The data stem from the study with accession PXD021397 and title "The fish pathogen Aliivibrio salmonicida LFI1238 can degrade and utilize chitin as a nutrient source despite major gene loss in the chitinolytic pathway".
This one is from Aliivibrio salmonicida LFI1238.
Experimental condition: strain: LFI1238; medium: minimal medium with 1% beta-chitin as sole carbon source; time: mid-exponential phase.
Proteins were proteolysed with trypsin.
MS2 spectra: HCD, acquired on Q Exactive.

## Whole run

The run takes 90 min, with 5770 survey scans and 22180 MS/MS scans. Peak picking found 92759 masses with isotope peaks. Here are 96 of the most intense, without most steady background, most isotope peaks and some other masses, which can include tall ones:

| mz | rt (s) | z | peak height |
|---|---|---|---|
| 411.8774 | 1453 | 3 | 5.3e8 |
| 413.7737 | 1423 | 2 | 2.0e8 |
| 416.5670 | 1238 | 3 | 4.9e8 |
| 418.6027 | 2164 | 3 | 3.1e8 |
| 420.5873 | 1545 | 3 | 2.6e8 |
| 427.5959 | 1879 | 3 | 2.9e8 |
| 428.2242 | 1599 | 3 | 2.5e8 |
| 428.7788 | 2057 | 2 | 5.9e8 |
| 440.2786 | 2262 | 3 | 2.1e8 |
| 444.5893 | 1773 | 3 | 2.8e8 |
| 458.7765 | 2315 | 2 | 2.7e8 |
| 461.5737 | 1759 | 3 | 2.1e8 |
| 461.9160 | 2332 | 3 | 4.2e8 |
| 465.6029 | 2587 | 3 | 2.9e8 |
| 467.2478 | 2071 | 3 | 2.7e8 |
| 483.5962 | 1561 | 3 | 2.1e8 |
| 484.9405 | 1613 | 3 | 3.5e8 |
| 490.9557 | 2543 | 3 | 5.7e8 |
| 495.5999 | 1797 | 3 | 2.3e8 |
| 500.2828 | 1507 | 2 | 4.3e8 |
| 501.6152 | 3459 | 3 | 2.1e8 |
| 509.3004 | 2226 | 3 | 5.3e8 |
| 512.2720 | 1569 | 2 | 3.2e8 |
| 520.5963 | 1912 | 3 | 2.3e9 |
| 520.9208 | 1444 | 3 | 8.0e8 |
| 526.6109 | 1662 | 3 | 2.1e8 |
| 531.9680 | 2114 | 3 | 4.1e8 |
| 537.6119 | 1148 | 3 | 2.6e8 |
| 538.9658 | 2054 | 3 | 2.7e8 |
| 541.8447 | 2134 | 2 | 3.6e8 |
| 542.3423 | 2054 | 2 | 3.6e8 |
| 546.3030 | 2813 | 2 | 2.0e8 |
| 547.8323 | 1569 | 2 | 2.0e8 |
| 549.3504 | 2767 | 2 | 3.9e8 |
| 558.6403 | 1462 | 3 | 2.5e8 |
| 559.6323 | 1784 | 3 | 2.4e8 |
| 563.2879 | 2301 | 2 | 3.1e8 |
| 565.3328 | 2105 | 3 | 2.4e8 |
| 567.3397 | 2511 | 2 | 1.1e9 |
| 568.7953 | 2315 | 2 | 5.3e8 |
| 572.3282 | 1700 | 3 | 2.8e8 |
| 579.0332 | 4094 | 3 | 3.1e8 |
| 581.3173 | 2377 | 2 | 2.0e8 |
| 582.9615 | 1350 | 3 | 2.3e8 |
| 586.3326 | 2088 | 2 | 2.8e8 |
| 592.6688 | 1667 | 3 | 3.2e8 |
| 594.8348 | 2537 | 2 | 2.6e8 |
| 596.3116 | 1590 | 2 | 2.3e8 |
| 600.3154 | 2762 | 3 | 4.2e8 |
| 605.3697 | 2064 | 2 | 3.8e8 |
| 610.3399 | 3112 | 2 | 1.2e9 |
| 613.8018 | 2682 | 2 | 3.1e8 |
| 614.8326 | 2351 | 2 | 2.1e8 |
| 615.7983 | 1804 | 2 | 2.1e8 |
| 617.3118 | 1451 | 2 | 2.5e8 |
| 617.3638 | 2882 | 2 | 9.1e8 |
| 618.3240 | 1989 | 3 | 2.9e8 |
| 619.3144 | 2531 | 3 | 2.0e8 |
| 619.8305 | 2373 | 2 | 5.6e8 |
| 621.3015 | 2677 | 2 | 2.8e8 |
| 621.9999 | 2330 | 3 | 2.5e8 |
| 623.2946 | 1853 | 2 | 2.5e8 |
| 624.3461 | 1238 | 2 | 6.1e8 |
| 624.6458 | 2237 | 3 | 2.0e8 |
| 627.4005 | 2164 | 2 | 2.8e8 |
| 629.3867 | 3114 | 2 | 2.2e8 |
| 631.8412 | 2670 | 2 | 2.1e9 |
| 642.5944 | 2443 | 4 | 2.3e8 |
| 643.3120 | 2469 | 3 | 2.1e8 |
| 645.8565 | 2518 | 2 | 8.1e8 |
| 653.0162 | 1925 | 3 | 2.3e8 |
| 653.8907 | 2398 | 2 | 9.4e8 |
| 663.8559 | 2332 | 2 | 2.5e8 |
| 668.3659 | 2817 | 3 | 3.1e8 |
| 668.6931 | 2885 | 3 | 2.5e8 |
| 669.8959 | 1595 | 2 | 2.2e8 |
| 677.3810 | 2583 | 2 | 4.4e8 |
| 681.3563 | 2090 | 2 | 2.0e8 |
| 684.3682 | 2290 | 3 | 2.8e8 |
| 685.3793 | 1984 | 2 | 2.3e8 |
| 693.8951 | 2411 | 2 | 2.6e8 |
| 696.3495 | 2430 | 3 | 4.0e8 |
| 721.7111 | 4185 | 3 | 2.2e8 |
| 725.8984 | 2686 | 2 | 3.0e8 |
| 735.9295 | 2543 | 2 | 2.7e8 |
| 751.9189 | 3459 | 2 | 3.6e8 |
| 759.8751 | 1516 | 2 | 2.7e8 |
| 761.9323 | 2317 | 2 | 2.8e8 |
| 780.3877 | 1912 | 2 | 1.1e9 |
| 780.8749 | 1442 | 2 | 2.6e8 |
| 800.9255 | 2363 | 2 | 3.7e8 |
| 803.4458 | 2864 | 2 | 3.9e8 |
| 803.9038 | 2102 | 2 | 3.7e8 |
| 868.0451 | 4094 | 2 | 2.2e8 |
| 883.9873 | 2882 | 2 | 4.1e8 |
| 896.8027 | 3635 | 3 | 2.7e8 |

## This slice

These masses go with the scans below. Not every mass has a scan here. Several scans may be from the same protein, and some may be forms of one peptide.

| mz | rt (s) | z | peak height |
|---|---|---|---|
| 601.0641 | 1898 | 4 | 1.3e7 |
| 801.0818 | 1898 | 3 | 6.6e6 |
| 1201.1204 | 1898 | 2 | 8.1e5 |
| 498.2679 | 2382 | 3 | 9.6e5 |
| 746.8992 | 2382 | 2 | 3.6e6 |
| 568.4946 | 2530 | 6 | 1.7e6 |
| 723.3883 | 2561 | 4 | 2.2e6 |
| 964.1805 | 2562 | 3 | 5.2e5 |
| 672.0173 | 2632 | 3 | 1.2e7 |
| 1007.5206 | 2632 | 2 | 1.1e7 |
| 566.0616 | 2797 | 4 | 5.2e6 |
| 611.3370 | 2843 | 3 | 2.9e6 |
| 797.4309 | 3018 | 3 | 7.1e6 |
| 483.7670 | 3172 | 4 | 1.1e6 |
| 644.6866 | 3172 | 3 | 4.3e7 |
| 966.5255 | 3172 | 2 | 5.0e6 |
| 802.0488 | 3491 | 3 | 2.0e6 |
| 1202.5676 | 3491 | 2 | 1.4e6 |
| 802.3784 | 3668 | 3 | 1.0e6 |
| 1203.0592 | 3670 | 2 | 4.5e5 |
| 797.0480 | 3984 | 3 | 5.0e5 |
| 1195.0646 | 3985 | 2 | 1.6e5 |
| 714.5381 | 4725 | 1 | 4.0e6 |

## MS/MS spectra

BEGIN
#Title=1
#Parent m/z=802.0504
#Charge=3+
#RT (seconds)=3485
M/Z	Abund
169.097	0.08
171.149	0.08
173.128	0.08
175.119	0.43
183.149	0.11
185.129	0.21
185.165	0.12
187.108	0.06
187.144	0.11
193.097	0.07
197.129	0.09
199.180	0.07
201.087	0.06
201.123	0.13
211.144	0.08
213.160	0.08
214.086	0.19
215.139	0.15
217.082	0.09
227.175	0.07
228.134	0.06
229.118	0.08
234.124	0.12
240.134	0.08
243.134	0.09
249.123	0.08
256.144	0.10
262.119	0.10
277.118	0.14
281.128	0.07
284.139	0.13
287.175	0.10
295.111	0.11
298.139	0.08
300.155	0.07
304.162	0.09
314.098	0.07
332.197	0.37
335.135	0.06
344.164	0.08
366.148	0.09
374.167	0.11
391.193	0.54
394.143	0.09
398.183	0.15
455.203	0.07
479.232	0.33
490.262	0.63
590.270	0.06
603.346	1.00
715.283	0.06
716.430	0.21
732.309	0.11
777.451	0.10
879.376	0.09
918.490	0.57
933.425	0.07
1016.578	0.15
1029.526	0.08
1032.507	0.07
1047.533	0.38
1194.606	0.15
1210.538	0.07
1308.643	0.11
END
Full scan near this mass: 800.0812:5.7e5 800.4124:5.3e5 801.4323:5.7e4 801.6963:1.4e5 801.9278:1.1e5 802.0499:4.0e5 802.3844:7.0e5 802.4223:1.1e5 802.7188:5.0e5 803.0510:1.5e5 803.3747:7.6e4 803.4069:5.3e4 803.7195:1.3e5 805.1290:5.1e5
Call: IAFM[Oxidation]PWNGYNFEDSILVSER
Match probability: 0.99
Close rivals: none close
Labelled peaks: {"int. VS-H2O": 169.097, "int. SI-CO": 173.128, "y(1)": 175.119, "b(2)": 185.129, "int. LV-CO": 185.165, "int. VS": 187.108, "int. IL-CO": 199.180, "int. SI": 201.123, "int. LV": 213.160, "int. SE": 217.082, "int. IL": 227.175, "int. NF-CO": 234.124, "int. FE-CO": 249.123, "int. PW-CO": 256.144, "int. NF": 262.119, "int. FE": 277.118, "int. PW": 284.139, "int. FM[Oxidation]": 295.111, "y(2)": 304.162, "b(3)": 332.197, "int. NGY": 335.135, "int. AFM[Oxidation]": 366.148, "y(3)-NH3": 374.167, "y(3)": 391.193, "int. PWN": 398.183, "int. PWNG": 455.203, "b(4)": 479.232, "y(4)": 490.262, "y(5)": 603.346, "y(6)": 716.430, "int. PWNGYN": 732.309, "y(8)": 918.490, "b(8)": 933.425, "y(9)-H2O": 1029.526, "y(9)": 1047.533, "y(10)": 1194.606, "b(10)": 1210.538, "y(11)": 1308.643}

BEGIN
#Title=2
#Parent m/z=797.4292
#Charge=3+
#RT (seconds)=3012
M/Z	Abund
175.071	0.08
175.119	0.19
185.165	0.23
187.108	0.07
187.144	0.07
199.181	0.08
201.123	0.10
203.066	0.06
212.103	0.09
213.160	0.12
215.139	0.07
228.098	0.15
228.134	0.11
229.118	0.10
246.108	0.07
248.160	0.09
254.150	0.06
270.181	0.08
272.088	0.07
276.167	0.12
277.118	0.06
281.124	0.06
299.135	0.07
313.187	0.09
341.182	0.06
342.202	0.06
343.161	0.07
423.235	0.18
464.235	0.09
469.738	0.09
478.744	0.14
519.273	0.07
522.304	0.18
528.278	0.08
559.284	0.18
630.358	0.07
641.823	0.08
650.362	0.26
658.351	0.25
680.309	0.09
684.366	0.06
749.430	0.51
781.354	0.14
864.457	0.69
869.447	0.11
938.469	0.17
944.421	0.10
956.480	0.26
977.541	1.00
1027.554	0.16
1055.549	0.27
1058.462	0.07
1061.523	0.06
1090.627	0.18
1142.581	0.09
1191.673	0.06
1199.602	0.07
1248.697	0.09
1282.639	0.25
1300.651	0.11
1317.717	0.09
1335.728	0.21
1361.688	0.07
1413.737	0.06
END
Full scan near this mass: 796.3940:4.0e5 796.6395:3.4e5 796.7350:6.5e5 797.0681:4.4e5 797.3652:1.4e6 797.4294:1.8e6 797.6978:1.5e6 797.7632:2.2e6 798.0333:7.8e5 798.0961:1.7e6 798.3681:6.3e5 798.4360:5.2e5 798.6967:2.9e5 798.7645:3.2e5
Call: DSSLRVPNSVSGTIIDVQVFTR
Match probability: 0.99
Close rivals: none close
Labelled peaks: {"a(2)": 175.071, "y(1)": 175.119, "int. SV": 187.108, "int. TI-CO": 187.144, "int. SL": 201.123, "b(2)": 203.066, "int. PN": 212.103, "int. TI": 215.139, "int. SGT-H2O": 228.098, "int. VQ": 228.134, "int. ID": 229.118, "int. SGT": 246.108, "b(3)-H2O": 272.088, "y(2)": 276.167, "int. PNS-H2O": 281.124, "int. PNS": 299.135, "int. IID": 342.202, "int. DVQ": 343.161, "y(3)": 423.235, "b(9)-H2O++": 469.738, "b(9)++": 478.744, "b(10)-H2O++": 519.273, "y(4)": 522.304, "b(10)++": 528.278, "b(5)": 559.284, "a(6)": 630.358, "b(13)-H2O++": 641.823, "y(5)": 650.362, "b(6)": 658.351, "y(6)": 749.430, "y(7)": 864.457, "b(8)": 869.447, "b(9)-H2O": 938.469, "b(9)": 956.480, "y(8)": 977.541, "a(10)": 1027.554, "b(10)": 1055.549, "y(9)": 1090.627, "b(11)": 1142.581, "y(10)": 1191.673, "b(12)": 1199.602, "y(11)": 1248.697, "b(13)-H2O": 1282.639, "b(13)": 1300.651, "y(12)-H2O": 1317.717, "y(12)": 1335.728, "b(14)": 1413.737}
Likely also present: IVGYFETDFM[Oxidation]LNYTTDSETK (3+, m/z 797.36): b(2) 213.160, y(2) 248.160, b(3) 270.181, y(4) 464.235, y(6) 680.309, y(7) 781.354, y(8) 944.421, y(9) 1058.462

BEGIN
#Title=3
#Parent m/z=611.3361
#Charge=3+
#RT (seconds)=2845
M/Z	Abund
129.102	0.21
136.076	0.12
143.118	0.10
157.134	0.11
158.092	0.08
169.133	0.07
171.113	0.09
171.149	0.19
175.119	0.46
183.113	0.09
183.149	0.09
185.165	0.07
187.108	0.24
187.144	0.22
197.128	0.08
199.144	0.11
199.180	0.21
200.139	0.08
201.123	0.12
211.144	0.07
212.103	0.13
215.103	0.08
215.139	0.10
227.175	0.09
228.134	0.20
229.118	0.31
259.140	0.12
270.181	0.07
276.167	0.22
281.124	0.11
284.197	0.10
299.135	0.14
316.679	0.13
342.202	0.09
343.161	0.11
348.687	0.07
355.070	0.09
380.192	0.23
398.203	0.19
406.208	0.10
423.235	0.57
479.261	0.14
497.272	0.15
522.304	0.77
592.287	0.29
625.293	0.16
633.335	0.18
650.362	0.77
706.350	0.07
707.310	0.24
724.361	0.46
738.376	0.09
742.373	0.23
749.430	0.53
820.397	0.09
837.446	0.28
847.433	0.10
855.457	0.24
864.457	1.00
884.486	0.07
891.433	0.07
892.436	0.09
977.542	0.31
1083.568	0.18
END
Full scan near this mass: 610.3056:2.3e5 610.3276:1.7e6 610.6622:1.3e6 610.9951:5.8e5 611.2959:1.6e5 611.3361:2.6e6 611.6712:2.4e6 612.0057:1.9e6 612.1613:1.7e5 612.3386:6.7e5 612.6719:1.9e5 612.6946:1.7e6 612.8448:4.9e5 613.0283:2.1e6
Relative to scan 2, the neutral mass is about 558.28 Da lighter. Shared peaks include scan 2's y(1), y(2), y(3), y(4), y(5), y(6), y(7) and y(8). Moved by the same mass: scan 2's b(9) to 398.203 (b(4) here), b(10) to 497.272 (b(5) here), b(13) to 742.373 (b(8) here), b(14) to 855.457 (b(9) here).
Call: VPNSVSGTIIDVQVFTR
Match probability: 0.99
Close rivals: none close
Labelled peaks: {"y(1)-NH3": 158.092, "a(2)": 169.133, "y(1)": 175.119, "int. SV": 187.108, "int. TI-CO": 187.144, "b(2)": 197.128, "int. VQ-CO": 200.139, "int. ID-CO": 201.123, "int. PN": 212.103, "int. DV": 215.103, "int. TI": 215.139, "int. VQ": 228.134, "int. ID": 229.118, "y(2)-NH3": 259.140, "y(2)": 276.167, "int. PNS-H2O": 281.124, "int. PNS": 299.135, "y(5)-H2O++": 316.679, "int. IID": 342.202, "int. DVQ": 343.161, "b(4)-H2O": 380.192, "b(4)": 398.203, "y(3)-NH3": 406.208, "y(3)": 423.235, "b(5)-H2O": 479.261, "b(5)": 497.272, "y(4)": 522.304, "y(5)-NH3": 633.335, "y(5)": 650.362, "b(8)-H2O": 724.361, "b(8)": 742.373, "y(6)": 749.430, "b(9)-H2O": 837.446, "y(7)-NH3": 847.433, "b(9)": 855.457, "y(7)": 864.457, "y(8)": 977.542, "b(11)": 1083.568}
Likely also present: ILGLQDSPIAIDGTC[Carbamidomethyl]VR (3+, m/z 609.99): b(2) 227.175, b(3) 284.197, y(5) 592.287, y(6) 707.310, y(7) 820.397, y(8) 891.433

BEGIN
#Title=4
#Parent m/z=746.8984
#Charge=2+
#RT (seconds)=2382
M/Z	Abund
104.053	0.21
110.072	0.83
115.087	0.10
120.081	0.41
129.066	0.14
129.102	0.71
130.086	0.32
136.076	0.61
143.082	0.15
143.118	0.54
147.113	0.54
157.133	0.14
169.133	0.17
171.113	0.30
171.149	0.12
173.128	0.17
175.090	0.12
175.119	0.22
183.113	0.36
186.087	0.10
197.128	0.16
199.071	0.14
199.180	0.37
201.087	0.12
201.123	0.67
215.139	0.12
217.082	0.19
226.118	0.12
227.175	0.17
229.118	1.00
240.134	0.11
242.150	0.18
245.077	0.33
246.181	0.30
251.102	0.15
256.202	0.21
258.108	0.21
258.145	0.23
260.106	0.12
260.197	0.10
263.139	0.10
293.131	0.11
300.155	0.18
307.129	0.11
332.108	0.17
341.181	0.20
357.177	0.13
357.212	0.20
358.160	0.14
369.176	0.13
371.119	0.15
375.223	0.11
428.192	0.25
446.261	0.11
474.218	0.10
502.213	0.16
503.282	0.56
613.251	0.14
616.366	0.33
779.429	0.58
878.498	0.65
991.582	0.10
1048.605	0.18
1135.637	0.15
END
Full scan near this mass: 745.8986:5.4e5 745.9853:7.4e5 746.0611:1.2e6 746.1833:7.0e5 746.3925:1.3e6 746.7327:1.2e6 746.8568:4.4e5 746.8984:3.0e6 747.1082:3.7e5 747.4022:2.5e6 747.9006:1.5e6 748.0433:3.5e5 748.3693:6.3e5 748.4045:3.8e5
Call: LDESGIVYIGAEVK
Match probability: 0.99
Close rivals: none close
Labelled peaks: {"int. GA": 129.066, "y(1)-H2O": 129.102, "y(1)-NH3": 130.086, "immonium Y": 136.076, "int. GI-CO": 143.118, "y(1)": 147.113, "int. GI": 171.113, "int. ES-H2O": 199.071, "int. AE": 201.087, "a(2)": 201.123, "int. ES": 217.082, "b(2)": 229.118, "int. SGI-H2O": 240.134, "int. IGA": 242.150, "int. DE": 245.077, "y(2)": 246.181, "int. GAE": 258.108, "int. SGI": 258.145, "int. VY": 263.139, "int. AEV": 300.155, "int. DES": 332.108, "int. GAEV": 357.177, "y(3)-H2O": 357.212, "b(3)": 358.160, "y(3)": 375.223, "y(4)": 446.261, "a(5)": 474.218, "b(5)": 502.213, "y(5)": 503.282, "y(6)": 616.366, "y(7)": 779.429, "y(8)": 878.498, "y(9)": 991.582, "y(10)": 1048.605, "y(11)": 1135.637}

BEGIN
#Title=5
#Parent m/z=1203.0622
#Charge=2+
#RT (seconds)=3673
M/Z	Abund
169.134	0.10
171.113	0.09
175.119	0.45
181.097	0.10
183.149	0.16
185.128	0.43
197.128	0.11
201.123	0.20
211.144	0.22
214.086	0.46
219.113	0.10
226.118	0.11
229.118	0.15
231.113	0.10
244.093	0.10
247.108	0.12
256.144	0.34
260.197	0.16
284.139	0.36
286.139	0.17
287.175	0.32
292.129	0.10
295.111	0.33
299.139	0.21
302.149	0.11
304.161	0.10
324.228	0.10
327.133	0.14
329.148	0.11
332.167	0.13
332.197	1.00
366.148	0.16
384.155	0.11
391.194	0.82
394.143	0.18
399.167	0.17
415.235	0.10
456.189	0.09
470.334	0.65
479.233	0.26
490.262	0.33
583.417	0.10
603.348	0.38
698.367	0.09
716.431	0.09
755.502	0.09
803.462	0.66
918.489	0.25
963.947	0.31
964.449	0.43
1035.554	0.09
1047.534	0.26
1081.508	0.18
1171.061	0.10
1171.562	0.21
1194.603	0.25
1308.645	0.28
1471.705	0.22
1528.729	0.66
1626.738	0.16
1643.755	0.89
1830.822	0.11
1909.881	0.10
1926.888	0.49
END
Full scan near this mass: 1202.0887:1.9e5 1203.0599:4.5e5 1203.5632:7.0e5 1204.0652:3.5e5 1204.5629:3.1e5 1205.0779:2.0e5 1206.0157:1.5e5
Against scan 1, the neutral mass is about 0.98 Da heavier. Recurring here: scan 1's y(3), y(4), y(5), y(6), y(8), y(9), y(10) and y(11).
Call: IAFM[Oxidation]PWN[Deamidated]GYNFEDSILVSER
Match probability: 0.99
Close rivals: none close
Labelled peaks: {"y(1)": 175.119, "b(2)": 185.128, "int. SI": 201.123, "int. AF": 219.113, "int. PW-CO": 256.144, "int. PW": 284.139, "int. FM[Oxidation]": 295.111, "y(2)": 304.161, "b(3)": 332.197, "int. AFM[Oxidation]": 366.148, "y(3)": 391.194, "int. PWN[Deamidated]": 399.167, "b(4)-CH4SO": 415.235, "int. PWN[Deamidated]G": 456.189, "b(4)": 479.233, "y(4)": 490.262, "y(5)": 603.348, "b(6)-CH4SO": 698.367, "y(6)": 716.431, "y(7)": 803.462, "y(8)": 918.489, "y(16)++": 963.947, "y(16)++ 13C": 964.449, "y(9)": 1047.534, "p-CH4SO++": 1171.061, "p-CH4SO++ 13C": 1171.562, "y(10)": 1194.603, "y(11)": 1308.645, "y(12)": 1471.705, "y(13)": 1528.729, "y(14)-NH3": 1626.738, "y(14)": 1643.755, "y(16)": 1926.888}

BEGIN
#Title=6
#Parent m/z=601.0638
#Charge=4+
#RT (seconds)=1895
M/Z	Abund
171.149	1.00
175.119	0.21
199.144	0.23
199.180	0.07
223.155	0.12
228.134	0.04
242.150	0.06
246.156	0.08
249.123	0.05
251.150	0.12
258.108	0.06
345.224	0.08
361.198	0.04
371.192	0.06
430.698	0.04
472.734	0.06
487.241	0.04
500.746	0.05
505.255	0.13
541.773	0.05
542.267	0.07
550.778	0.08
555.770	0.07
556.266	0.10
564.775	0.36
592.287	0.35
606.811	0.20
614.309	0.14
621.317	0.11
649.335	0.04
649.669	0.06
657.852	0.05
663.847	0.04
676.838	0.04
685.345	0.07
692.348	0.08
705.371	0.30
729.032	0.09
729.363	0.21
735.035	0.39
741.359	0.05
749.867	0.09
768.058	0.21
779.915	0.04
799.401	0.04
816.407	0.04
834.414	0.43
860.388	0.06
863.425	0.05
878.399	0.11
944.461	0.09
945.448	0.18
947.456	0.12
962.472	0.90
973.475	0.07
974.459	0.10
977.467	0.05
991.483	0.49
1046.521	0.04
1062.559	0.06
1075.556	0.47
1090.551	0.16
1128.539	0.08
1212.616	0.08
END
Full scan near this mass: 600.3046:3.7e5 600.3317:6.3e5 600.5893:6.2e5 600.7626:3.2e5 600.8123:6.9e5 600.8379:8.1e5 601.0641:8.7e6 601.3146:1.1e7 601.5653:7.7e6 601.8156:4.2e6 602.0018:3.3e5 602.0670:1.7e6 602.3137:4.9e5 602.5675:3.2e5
Call: VVQEDRFTTIHIQELSC[Carbamidomethyl]VAR
Match probability: 0.99
Close rivals: none close
Labelled peaks: {"a(2)": 171.149, "y(1)": 175.119, "b(2)": 199.144, "int. IH-CO": 223.155, "int. VQ": 228.134, "int. IQ": 242.150, "y(2)": 246.156, "int. FT": 249.123, "int. IH": 251.150, "int. QE": 258.108, "y(3)": 345.224, "int. IQE": 371.192, "y(8)-H2O++": 472.734, "y(4)-H2O": 487.241, "y(4)": 505.255, "y(5)": 592.287, "y(10)++": 606.811, "y(16)+++": 649.335, "y(16)+++ 13C": 649.669, "b(11)++": 663.847, "y(17)+++": 692.348, "y(6)": 705.371, "y(18)+++": 735.035, "y(19)+++": 768.058, "y(7)-H2O": 816.407, "y(7)": 834.414, "y(8)-H2O": 944.461, "y(8)-NH3": 945.448, "y(8)": 962.472, "y(9)": 1075.556, "y(10)": 1212.616}

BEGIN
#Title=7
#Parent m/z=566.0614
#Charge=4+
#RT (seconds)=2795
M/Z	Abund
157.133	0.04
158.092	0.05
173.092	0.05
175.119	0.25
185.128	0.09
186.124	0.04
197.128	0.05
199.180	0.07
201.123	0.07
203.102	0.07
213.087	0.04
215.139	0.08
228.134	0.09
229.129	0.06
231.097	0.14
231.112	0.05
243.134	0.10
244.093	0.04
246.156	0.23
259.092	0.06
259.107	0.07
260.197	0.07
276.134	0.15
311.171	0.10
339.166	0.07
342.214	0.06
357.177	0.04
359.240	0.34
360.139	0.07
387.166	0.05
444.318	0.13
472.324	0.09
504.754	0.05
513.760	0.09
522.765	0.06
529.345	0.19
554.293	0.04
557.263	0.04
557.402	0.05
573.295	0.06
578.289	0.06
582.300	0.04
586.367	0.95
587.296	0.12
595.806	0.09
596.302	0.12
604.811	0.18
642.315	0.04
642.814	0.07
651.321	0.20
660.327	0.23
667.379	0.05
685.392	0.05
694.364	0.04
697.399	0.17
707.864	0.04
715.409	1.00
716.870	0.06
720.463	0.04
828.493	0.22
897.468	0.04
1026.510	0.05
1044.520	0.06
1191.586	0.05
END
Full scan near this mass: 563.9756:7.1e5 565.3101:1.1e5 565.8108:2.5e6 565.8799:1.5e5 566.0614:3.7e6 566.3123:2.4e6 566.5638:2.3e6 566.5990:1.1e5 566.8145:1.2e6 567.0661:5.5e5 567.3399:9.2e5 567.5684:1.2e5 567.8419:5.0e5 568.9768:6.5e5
Call: EAKKDITEEFQILEGGLLAR picked at isotope +1
Match probability: 0.99
Close rivals: none close
Labelled peaks: {"int. LA-CO": 157.133, "y(1)-NH3": 158.092, "a(2)": 173.092, "y(1)": 175.119, "int. LA": 185.128, "int. IT-H2O": 197.128, "int. TE-CO": 203.102, "int. TE-H2O": 213.087, "int. IT": 215.139, "int. GGL": 228.134, "y(2)-NH3": 229.129, "int. TE": 231.097, "int. LE": 243.134, "int. EGG": 244.093, "y(2)": 246.156, "int. EE": 259.092, "int. FQ": 276.134, "b(3)-H2O": 311.171, "y(3)-NH3": 342.214, "int. LEGG": 357.177, "y(3)": 359.240, "int. TEE": 360.139, "y(4)": 472.324, "b(9)-H2O++": 513.760, "b(9)++": 522.765, "y(5)": 529.345, "b(5)-H2O": 554.293, "y(6)": 586.367, "b(10)-H2O++": 587.296, "b(10)++": 596.302, "b(11)-H2O++": 651.321, "b(11)++": 660.327, "b(6)-H2O": 667.379, "b(6)": 685.392, "y(7)-H2O": 697.399, "b(12)-H2O++": 707.864, "y(7)": 715.409, "b(12)++": 716.870, "y(8)": 828.493, "b(8)-H2O": 897.468, "b(9)-H2O": 1026.510, "b(9)": 1044.520, "b(10)": 1191.586}

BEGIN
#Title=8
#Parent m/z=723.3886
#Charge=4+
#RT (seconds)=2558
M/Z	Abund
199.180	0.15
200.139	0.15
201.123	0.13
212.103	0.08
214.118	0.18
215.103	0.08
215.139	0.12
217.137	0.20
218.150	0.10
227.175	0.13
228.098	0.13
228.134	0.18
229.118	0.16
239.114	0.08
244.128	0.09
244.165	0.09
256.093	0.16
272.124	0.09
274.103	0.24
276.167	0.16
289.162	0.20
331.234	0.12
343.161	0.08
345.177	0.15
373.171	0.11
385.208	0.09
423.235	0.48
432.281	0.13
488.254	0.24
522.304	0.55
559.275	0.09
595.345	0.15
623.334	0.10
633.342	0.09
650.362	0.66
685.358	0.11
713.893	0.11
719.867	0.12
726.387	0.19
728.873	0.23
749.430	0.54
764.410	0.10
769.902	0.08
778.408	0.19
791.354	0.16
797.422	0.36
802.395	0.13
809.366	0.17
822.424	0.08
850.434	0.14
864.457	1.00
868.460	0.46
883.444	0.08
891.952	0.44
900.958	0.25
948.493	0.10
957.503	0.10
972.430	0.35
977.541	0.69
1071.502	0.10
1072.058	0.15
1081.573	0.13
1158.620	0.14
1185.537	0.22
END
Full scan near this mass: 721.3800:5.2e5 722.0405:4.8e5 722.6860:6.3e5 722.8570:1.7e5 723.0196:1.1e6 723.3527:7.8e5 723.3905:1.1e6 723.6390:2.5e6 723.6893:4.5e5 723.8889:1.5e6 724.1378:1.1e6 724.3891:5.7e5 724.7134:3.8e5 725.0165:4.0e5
Against scan 2, the neutral mass is about 500.26 Da heavier. The peaks in common include scan 2's y(2), y(3), y(4), y(5), y(6), y(7) and y(8). Moved by the same mass, divided by the ion's charge: scan 2's b(6) to 1158.620 (b(11) here), b(9)++ to 728.873 (b(14)++ here), b(10)++ to 778.408 (b(15)++ here).
Call: ASDVKDSSLRVPNSVSGTIIDVQVFTR
Match probability: 0.99
Close rivals: none close
Labelled peaks: {"int. II-CO": 199.180, "int. VQ-CO": 200.139, "int. SL": 201.123, "int. PN": 212.103, "int. DV": 215.103, "int. TI": 215.139, "int. II": 227.175, "int. VQ": 228.134, "int. ID": 229.118, "int. KD": 244.128, "b(3)-H2O": 256.093, "b(3)": 274.103, "y(2)": 276.167, "b(7)-H2O++": 343.161, "a(4)": 345.177, "b(4)": 373.171, "y(3)": 423.235, "y(4)": 522.304, "y(5)-NH3": 633.342, "y(5)": 650.362, "b(13)++": 685.358, "b(14)-H2O++": 719.867, "b(14)++": 728.873, "y(6)": 749.430, "b(15)++": 778.408, "y(22)+++": 797.422, "b(17)++": 850.434, "y(7)": 864.457, "b(18)-H2O++": 891.952, "b(18)++": 900.958, "b(19)-H2O++": 948.493, "b(19)++": 957.503, "y(8)": 977.541, "b(11)": 1158.620}

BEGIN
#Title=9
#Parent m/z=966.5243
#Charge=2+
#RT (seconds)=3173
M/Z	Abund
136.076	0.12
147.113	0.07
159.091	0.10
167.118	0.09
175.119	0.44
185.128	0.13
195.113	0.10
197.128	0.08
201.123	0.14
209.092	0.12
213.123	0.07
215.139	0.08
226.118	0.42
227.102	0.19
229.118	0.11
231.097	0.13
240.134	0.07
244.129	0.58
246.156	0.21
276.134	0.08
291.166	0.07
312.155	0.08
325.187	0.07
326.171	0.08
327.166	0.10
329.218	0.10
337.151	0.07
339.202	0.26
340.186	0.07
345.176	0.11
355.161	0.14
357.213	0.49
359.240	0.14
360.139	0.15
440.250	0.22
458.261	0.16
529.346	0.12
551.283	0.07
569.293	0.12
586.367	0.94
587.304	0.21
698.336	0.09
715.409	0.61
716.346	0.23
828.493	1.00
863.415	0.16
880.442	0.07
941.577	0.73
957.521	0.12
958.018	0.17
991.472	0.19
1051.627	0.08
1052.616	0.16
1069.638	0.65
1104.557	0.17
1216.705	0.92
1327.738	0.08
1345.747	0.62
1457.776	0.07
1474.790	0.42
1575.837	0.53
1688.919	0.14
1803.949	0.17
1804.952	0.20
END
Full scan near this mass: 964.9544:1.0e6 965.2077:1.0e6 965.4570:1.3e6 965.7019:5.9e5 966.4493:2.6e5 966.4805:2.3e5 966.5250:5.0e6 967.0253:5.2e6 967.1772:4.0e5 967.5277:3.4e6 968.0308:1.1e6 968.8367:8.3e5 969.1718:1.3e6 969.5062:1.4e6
Call: KDITEEFQILEGGLLAR
Match probability: 0.99
Close rivals: none close
Labelled peaks: {"y(1)": 175.119, "int. LA": 185.128, "int. IT-H2O": 197.128, "int. DI-CO": 201.123, "int. IT": 215.139, "b(2)-H2O": 226.118, "b(2)-NH3": 227.102, "int. DI": 229.118, "int. TE": 231.097, "b(2)": 244.129, "y(2)": 246.156, "int. FQ": 276.134, "a(3)": 329.218, "b(3)-H2O": 339.202, "b(3)-NH3": 340.186, "b(3)": 357.213, "y(3)": 359.240, "int. TEE": 360.139, "b(4)-H2O": 440.250, "b(4)": 458.261, "y(5)": 529.346, "b(5)-H2O": 569.293, "y(6)": 586.367, "b(5)": 587.304, "b(6)-H2O": 698.336, "y(7)": 715.409, "b(6)": 716.346, "y(8)": 828.493, "b(7)": 863.415, "y(9)": 941.577, "p-H2O++": 957.521, "p-NH3++": 958.018, "b(8)": 991.472, "y(10)-H2O": 1051.627, "y(10)-NH3": 1052.616, "y(10)": 1069.638, "b(9)": 1104.557, "y(11)": 1216.705, "y(12)-H2O": 1327.738, "y(12)": 1345.747, "y(13)-NH3": 1457.776, "y(13)": 1474.790, "y(14)": 1575.837, "y(15)": 1688.919, "y(16)": 1803.949, "y(16) 13C": 1804.952}

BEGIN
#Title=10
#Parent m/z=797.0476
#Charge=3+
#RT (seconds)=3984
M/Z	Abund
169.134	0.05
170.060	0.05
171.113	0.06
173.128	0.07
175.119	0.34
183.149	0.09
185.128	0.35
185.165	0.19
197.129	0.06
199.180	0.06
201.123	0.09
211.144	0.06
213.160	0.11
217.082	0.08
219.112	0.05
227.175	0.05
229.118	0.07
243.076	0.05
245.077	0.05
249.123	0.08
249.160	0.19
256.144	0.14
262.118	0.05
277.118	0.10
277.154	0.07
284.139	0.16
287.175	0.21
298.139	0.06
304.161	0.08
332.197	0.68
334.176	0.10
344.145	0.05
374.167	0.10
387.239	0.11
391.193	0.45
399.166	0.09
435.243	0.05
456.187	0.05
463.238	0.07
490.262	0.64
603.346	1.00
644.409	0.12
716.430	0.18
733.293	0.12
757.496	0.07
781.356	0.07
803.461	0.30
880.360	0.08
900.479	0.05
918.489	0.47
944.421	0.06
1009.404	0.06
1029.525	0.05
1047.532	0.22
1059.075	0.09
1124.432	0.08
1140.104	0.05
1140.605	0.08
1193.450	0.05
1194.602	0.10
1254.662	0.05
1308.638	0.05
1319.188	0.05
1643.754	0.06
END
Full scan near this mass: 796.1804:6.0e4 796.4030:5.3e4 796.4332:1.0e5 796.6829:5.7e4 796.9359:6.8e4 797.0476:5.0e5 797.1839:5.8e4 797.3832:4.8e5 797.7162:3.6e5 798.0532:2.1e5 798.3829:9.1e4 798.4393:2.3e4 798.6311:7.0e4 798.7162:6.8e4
Compared with scan 5, the neutral mass is about 15.99 Da lighter. Recurring here: that scan's y(5), y(6), y(7), y(8), y(9), y(10), y(11) and y(14). Shifted by that mass: scan 5's b(4) to 463.238.
Call: IAFMPWN[Deamidated]GYNFEDSILVSER
Match probability: 0.85
Close rivals: IAFMPWNGYNFEDSILVSER picked at isotope +1 0.10
Labelled peaks for the leading candidate: {"int. SI-CO": 173.128, "y(1)": 175.119, "b(2)": 185.128, "int. LV-CO": 185.165, "int. IL-CO": 199.180, "int. SI": 201.123, "int. LV": 213.160, "int. SE": 217.082, "int. AF": 219.112, "int. IL": 227.175, "int. ED": 245.077, "int. FE-CO": 249.123, "int. PW-CO": 256.144, "int. NF": 262.118, "int. FE": 277.118, "int. PW": 284.139, "y(2)": 304.161, "b(3)": 332.197, "y(3)-NH3": 374.167, "y(3)": 391.193, "int. PWN[Deamidated]": 399.166, "a(4)": 435.243, "int. PWN[Deamidated]G": 456.187, "b(4)": 463.238, "y(4)": 490.262, "y(5)": 603.346, "y(6)": 716.430, "int. PWN[Deamidated]GYN": 733.293, "y(7)": 803.461, "y(8)-H2O": 900.479, "y(8)": 918.489, "y(9)-H2O": 1029.525, "y(9)": 1047.532, "y(10)": 1194.602, "y(11)": 1308.638, "y(14)": 1643.754}

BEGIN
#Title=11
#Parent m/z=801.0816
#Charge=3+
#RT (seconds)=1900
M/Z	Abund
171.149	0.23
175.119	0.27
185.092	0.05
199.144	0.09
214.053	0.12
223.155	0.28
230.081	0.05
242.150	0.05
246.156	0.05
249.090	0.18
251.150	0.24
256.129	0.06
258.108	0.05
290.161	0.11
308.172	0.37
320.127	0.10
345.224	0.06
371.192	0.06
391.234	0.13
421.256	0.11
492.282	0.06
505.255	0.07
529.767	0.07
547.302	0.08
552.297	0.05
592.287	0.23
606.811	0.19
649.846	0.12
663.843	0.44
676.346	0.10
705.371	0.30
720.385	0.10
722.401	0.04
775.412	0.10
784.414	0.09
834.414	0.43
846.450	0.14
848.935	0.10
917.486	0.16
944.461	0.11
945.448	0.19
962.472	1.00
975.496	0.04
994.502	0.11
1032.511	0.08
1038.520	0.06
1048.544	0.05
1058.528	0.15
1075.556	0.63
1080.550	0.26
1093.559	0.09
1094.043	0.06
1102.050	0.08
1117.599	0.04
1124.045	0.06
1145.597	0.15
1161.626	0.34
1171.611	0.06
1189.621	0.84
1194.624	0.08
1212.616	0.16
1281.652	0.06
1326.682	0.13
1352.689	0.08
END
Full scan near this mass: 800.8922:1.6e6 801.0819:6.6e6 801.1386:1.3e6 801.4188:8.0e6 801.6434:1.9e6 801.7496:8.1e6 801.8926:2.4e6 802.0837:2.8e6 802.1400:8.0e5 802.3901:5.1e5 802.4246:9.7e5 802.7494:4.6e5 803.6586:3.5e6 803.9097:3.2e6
Same neutral mass as scan 6, at another charge and at about the same time. The peaks in common include that scan's y(4), y(5), y(6), y(7), y(8), y(9), y(10) and y(10)++.
Call: VVQEDRFTTIHIQELSC[Carbamidomethyl]VAR
Match probability: 0.99
Close rivals: none close
Labelled peaks: {"a(2)": 171.149, "y(1)": 175.119, "b(2)": 199.144, "int. IH-CO": 223.155, "int. IQ": 242.150, "y(2)": 246.156, "int. IH": 251.150, "int. QE": 258.108, "y(3)": 345.224, "int. IQE": 371.192, "y(4)": 505.255, "b(9)-H2O++": 529.767, "y(5)": 592.287, "y(10)++": 606.811, "b(11)++": 663.843, "y(6)": 705.371, "b(12)++": 720.385, "b(13)-H2O++": 775.412, "b(13)++": 784.414, "y(7)": 834.414, "b(14)++": 848.935, "y(8)-H2O": 944.461, "y(8)-NH3": 945.448, "y(8)": 962.472, "b(8)": 975.496, "b(9)-H2O": 1058.528, "y(9)": 1075.556, "y(18)++": 1102.050, "a(10)": 1161.626, "b(10)-H2O": 1171.611, "b(10)": 1189.621, "y(10)": 1212.616, "b(11)": 1326.682}
Likely also present: TM[Oxidation]ASTVSAC[Carbamidomethyl]LATPFK (2+, m/z 800.89): b(2) 249.090, b(3) 320.127, y(3) 391.234, y(4) 492.282, y(9) 994.502, y(11) 1194.624, y(12) 1281.652, y(13) 1352.689

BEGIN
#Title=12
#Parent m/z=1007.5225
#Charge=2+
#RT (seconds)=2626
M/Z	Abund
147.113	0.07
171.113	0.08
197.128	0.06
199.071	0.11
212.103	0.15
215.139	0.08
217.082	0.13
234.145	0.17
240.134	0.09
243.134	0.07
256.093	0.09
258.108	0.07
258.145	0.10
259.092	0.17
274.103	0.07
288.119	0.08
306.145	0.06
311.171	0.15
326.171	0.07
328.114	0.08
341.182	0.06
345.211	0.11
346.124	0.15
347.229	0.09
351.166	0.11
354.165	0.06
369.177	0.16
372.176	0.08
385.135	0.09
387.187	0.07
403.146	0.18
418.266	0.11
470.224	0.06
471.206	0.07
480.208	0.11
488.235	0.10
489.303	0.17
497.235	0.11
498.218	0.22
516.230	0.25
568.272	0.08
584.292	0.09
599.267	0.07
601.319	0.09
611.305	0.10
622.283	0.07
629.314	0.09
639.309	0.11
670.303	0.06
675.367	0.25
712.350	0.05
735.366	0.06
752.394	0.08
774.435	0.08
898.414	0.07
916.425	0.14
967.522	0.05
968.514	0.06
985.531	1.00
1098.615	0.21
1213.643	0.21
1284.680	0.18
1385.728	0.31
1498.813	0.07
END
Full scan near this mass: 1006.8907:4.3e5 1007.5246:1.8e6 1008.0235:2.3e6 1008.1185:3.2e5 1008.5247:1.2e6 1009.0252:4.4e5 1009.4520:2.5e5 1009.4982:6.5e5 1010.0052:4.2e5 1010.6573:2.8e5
Call: LGSEEITADIPNVGEAALSK
Match probability: 0.99
Close rivals: none close
Labelled peaks: {"y(1)": 147.113, "b(2)": 171.113, "int. IT-H2O": 197.128, "int. SE-H2O": 199.071, "int. PN": 212.103, "int. IT": 215.139, "int. SE": 217.082, "y(2)": 234.145, "b(3)-H2O": 240.134, "int. EI": 243.134, "int. GSE-H2O": 256.093, "int. GEA": 258.108, "b(3)": 258.145, "int. EE": 259.092, "int. GSE": 274.103, "int. TAD": 288.119, "int. PNV": 311.171, "int. DIP": 326.171, "int. SEE-H2O": 328.114, "int. SEE": 346.124, "y(3)": 347.229, "int. EEI-H2O": 354.165, "b(4)-H2O": 369.177, "int. EEI": 372.176, "b(4)": 387.187, "int. GSEE": 403.146, "y(4)": 418.266, "a(5)": 488.235, "y(5)": 489.303, "int. PNVGE": 497.235, "b(5)-H2O": 498.218, "b(5)": 516.230, "int. PNVGEA": 568.272, "y(6)-NH3": 601.319, "b(6)-H2O": 611.305, "b(6)": 629.314, "y(7)": 675.367, "b(7)-H2O": 712.350, "y(8)": 774.435, "b(9)-H2O": 898.414, "b(9)": 916.425, "y(10)-H2O": 967.522, "y(10)": 985.531, "y(11)": 1098.615, "y(12)": 1213.643, "y(13)": 1284.680, "y(14)": 1385.728, "y(15)": 1498.813}

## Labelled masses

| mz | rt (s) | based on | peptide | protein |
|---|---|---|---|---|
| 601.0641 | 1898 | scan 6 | VVQEDRFTTIHIQELSC[Carbamidomethyl]VAR | rpoB |
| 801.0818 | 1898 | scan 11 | VVQEDRFTTIHIQELSC[Carbamidomethyl]VAR | rpoB |
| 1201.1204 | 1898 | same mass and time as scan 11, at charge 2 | VVQEDRFTTIHIQELSC[Carbamidomethyl]VAR | rpoB |
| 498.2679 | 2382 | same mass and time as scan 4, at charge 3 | LDESGIVYIGAEVK | rpoB |
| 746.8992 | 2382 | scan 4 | LDESGIVYIGAEVK | rpoB |
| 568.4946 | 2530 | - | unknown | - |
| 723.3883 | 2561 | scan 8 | ASDVKDSSLRVPNSVSGTIIDVQVFTR | rpoB |
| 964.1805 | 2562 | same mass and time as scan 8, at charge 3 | ASDVKDSSLRVPNSVSGTIIDVQVFTR | rpoB |
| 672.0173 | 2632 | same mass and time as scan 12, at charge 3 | LGSEEITADIPNVGEAALSK | rpoB |
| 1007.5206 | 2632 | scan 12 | LGSEEITADIPNVGEAALSK | rpoB |
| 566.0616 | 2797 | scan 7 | EAKKDITEEFQILEGGLLAR picked at isotope +1 | rpoB |
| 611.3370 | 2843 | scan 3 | VPNSVSGTIIDVQVFTR | rpoB |
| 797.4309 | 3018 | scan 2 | DSSLRVPNSVSGTIIDVQVFTR | rpoB |
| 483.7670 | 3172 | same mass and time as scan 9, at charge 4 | KDITEEFQILEGGLLAR | rpoB |
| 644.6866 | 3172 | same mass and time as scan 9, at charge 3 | KDITEEFQILEGGLLAR | rpoB |
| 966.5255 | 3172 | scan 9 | KDITEEFQILEGGLLAR | rpoB |
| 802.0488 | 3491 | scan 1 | IAFM[Oxidation]PWNGYNFEDSILVSER | rpoB |
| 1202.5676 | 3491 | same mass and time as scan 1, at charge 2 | IAFM[Oxidation]PWNGYNFEDSILVSER | rpoB |
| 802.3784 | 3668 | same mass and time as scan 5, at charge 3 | IAFM[Oxidation]PWN[Deamidated]GYNFEDSILVSER | rpoB |
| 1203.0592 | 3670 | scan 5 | IAFM[Oxidation]PWN[Deamidated]GYNFEDSILVSER | rpoB |
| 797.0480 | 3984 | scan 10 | IAFMPWN[Deamidated]GYNFEDSILVSER | rpoB |
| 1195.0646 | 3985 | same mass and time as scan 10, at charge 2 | IAFMPWN[Deamidated]GYNFEDSILVSER | rpoB |
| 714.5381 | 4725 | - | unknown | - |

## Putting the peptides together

- Scans 1, 2, 3, 4, 5, 6, 7, 8, 9, 10, 11 and 12: 9 peptides of DNA-directed RNA polymerase subunit beta (rpoB, B6ENR3). These scans cover residues 802-841, 845-878, 910-936 and 955-974 of its 1342 residues.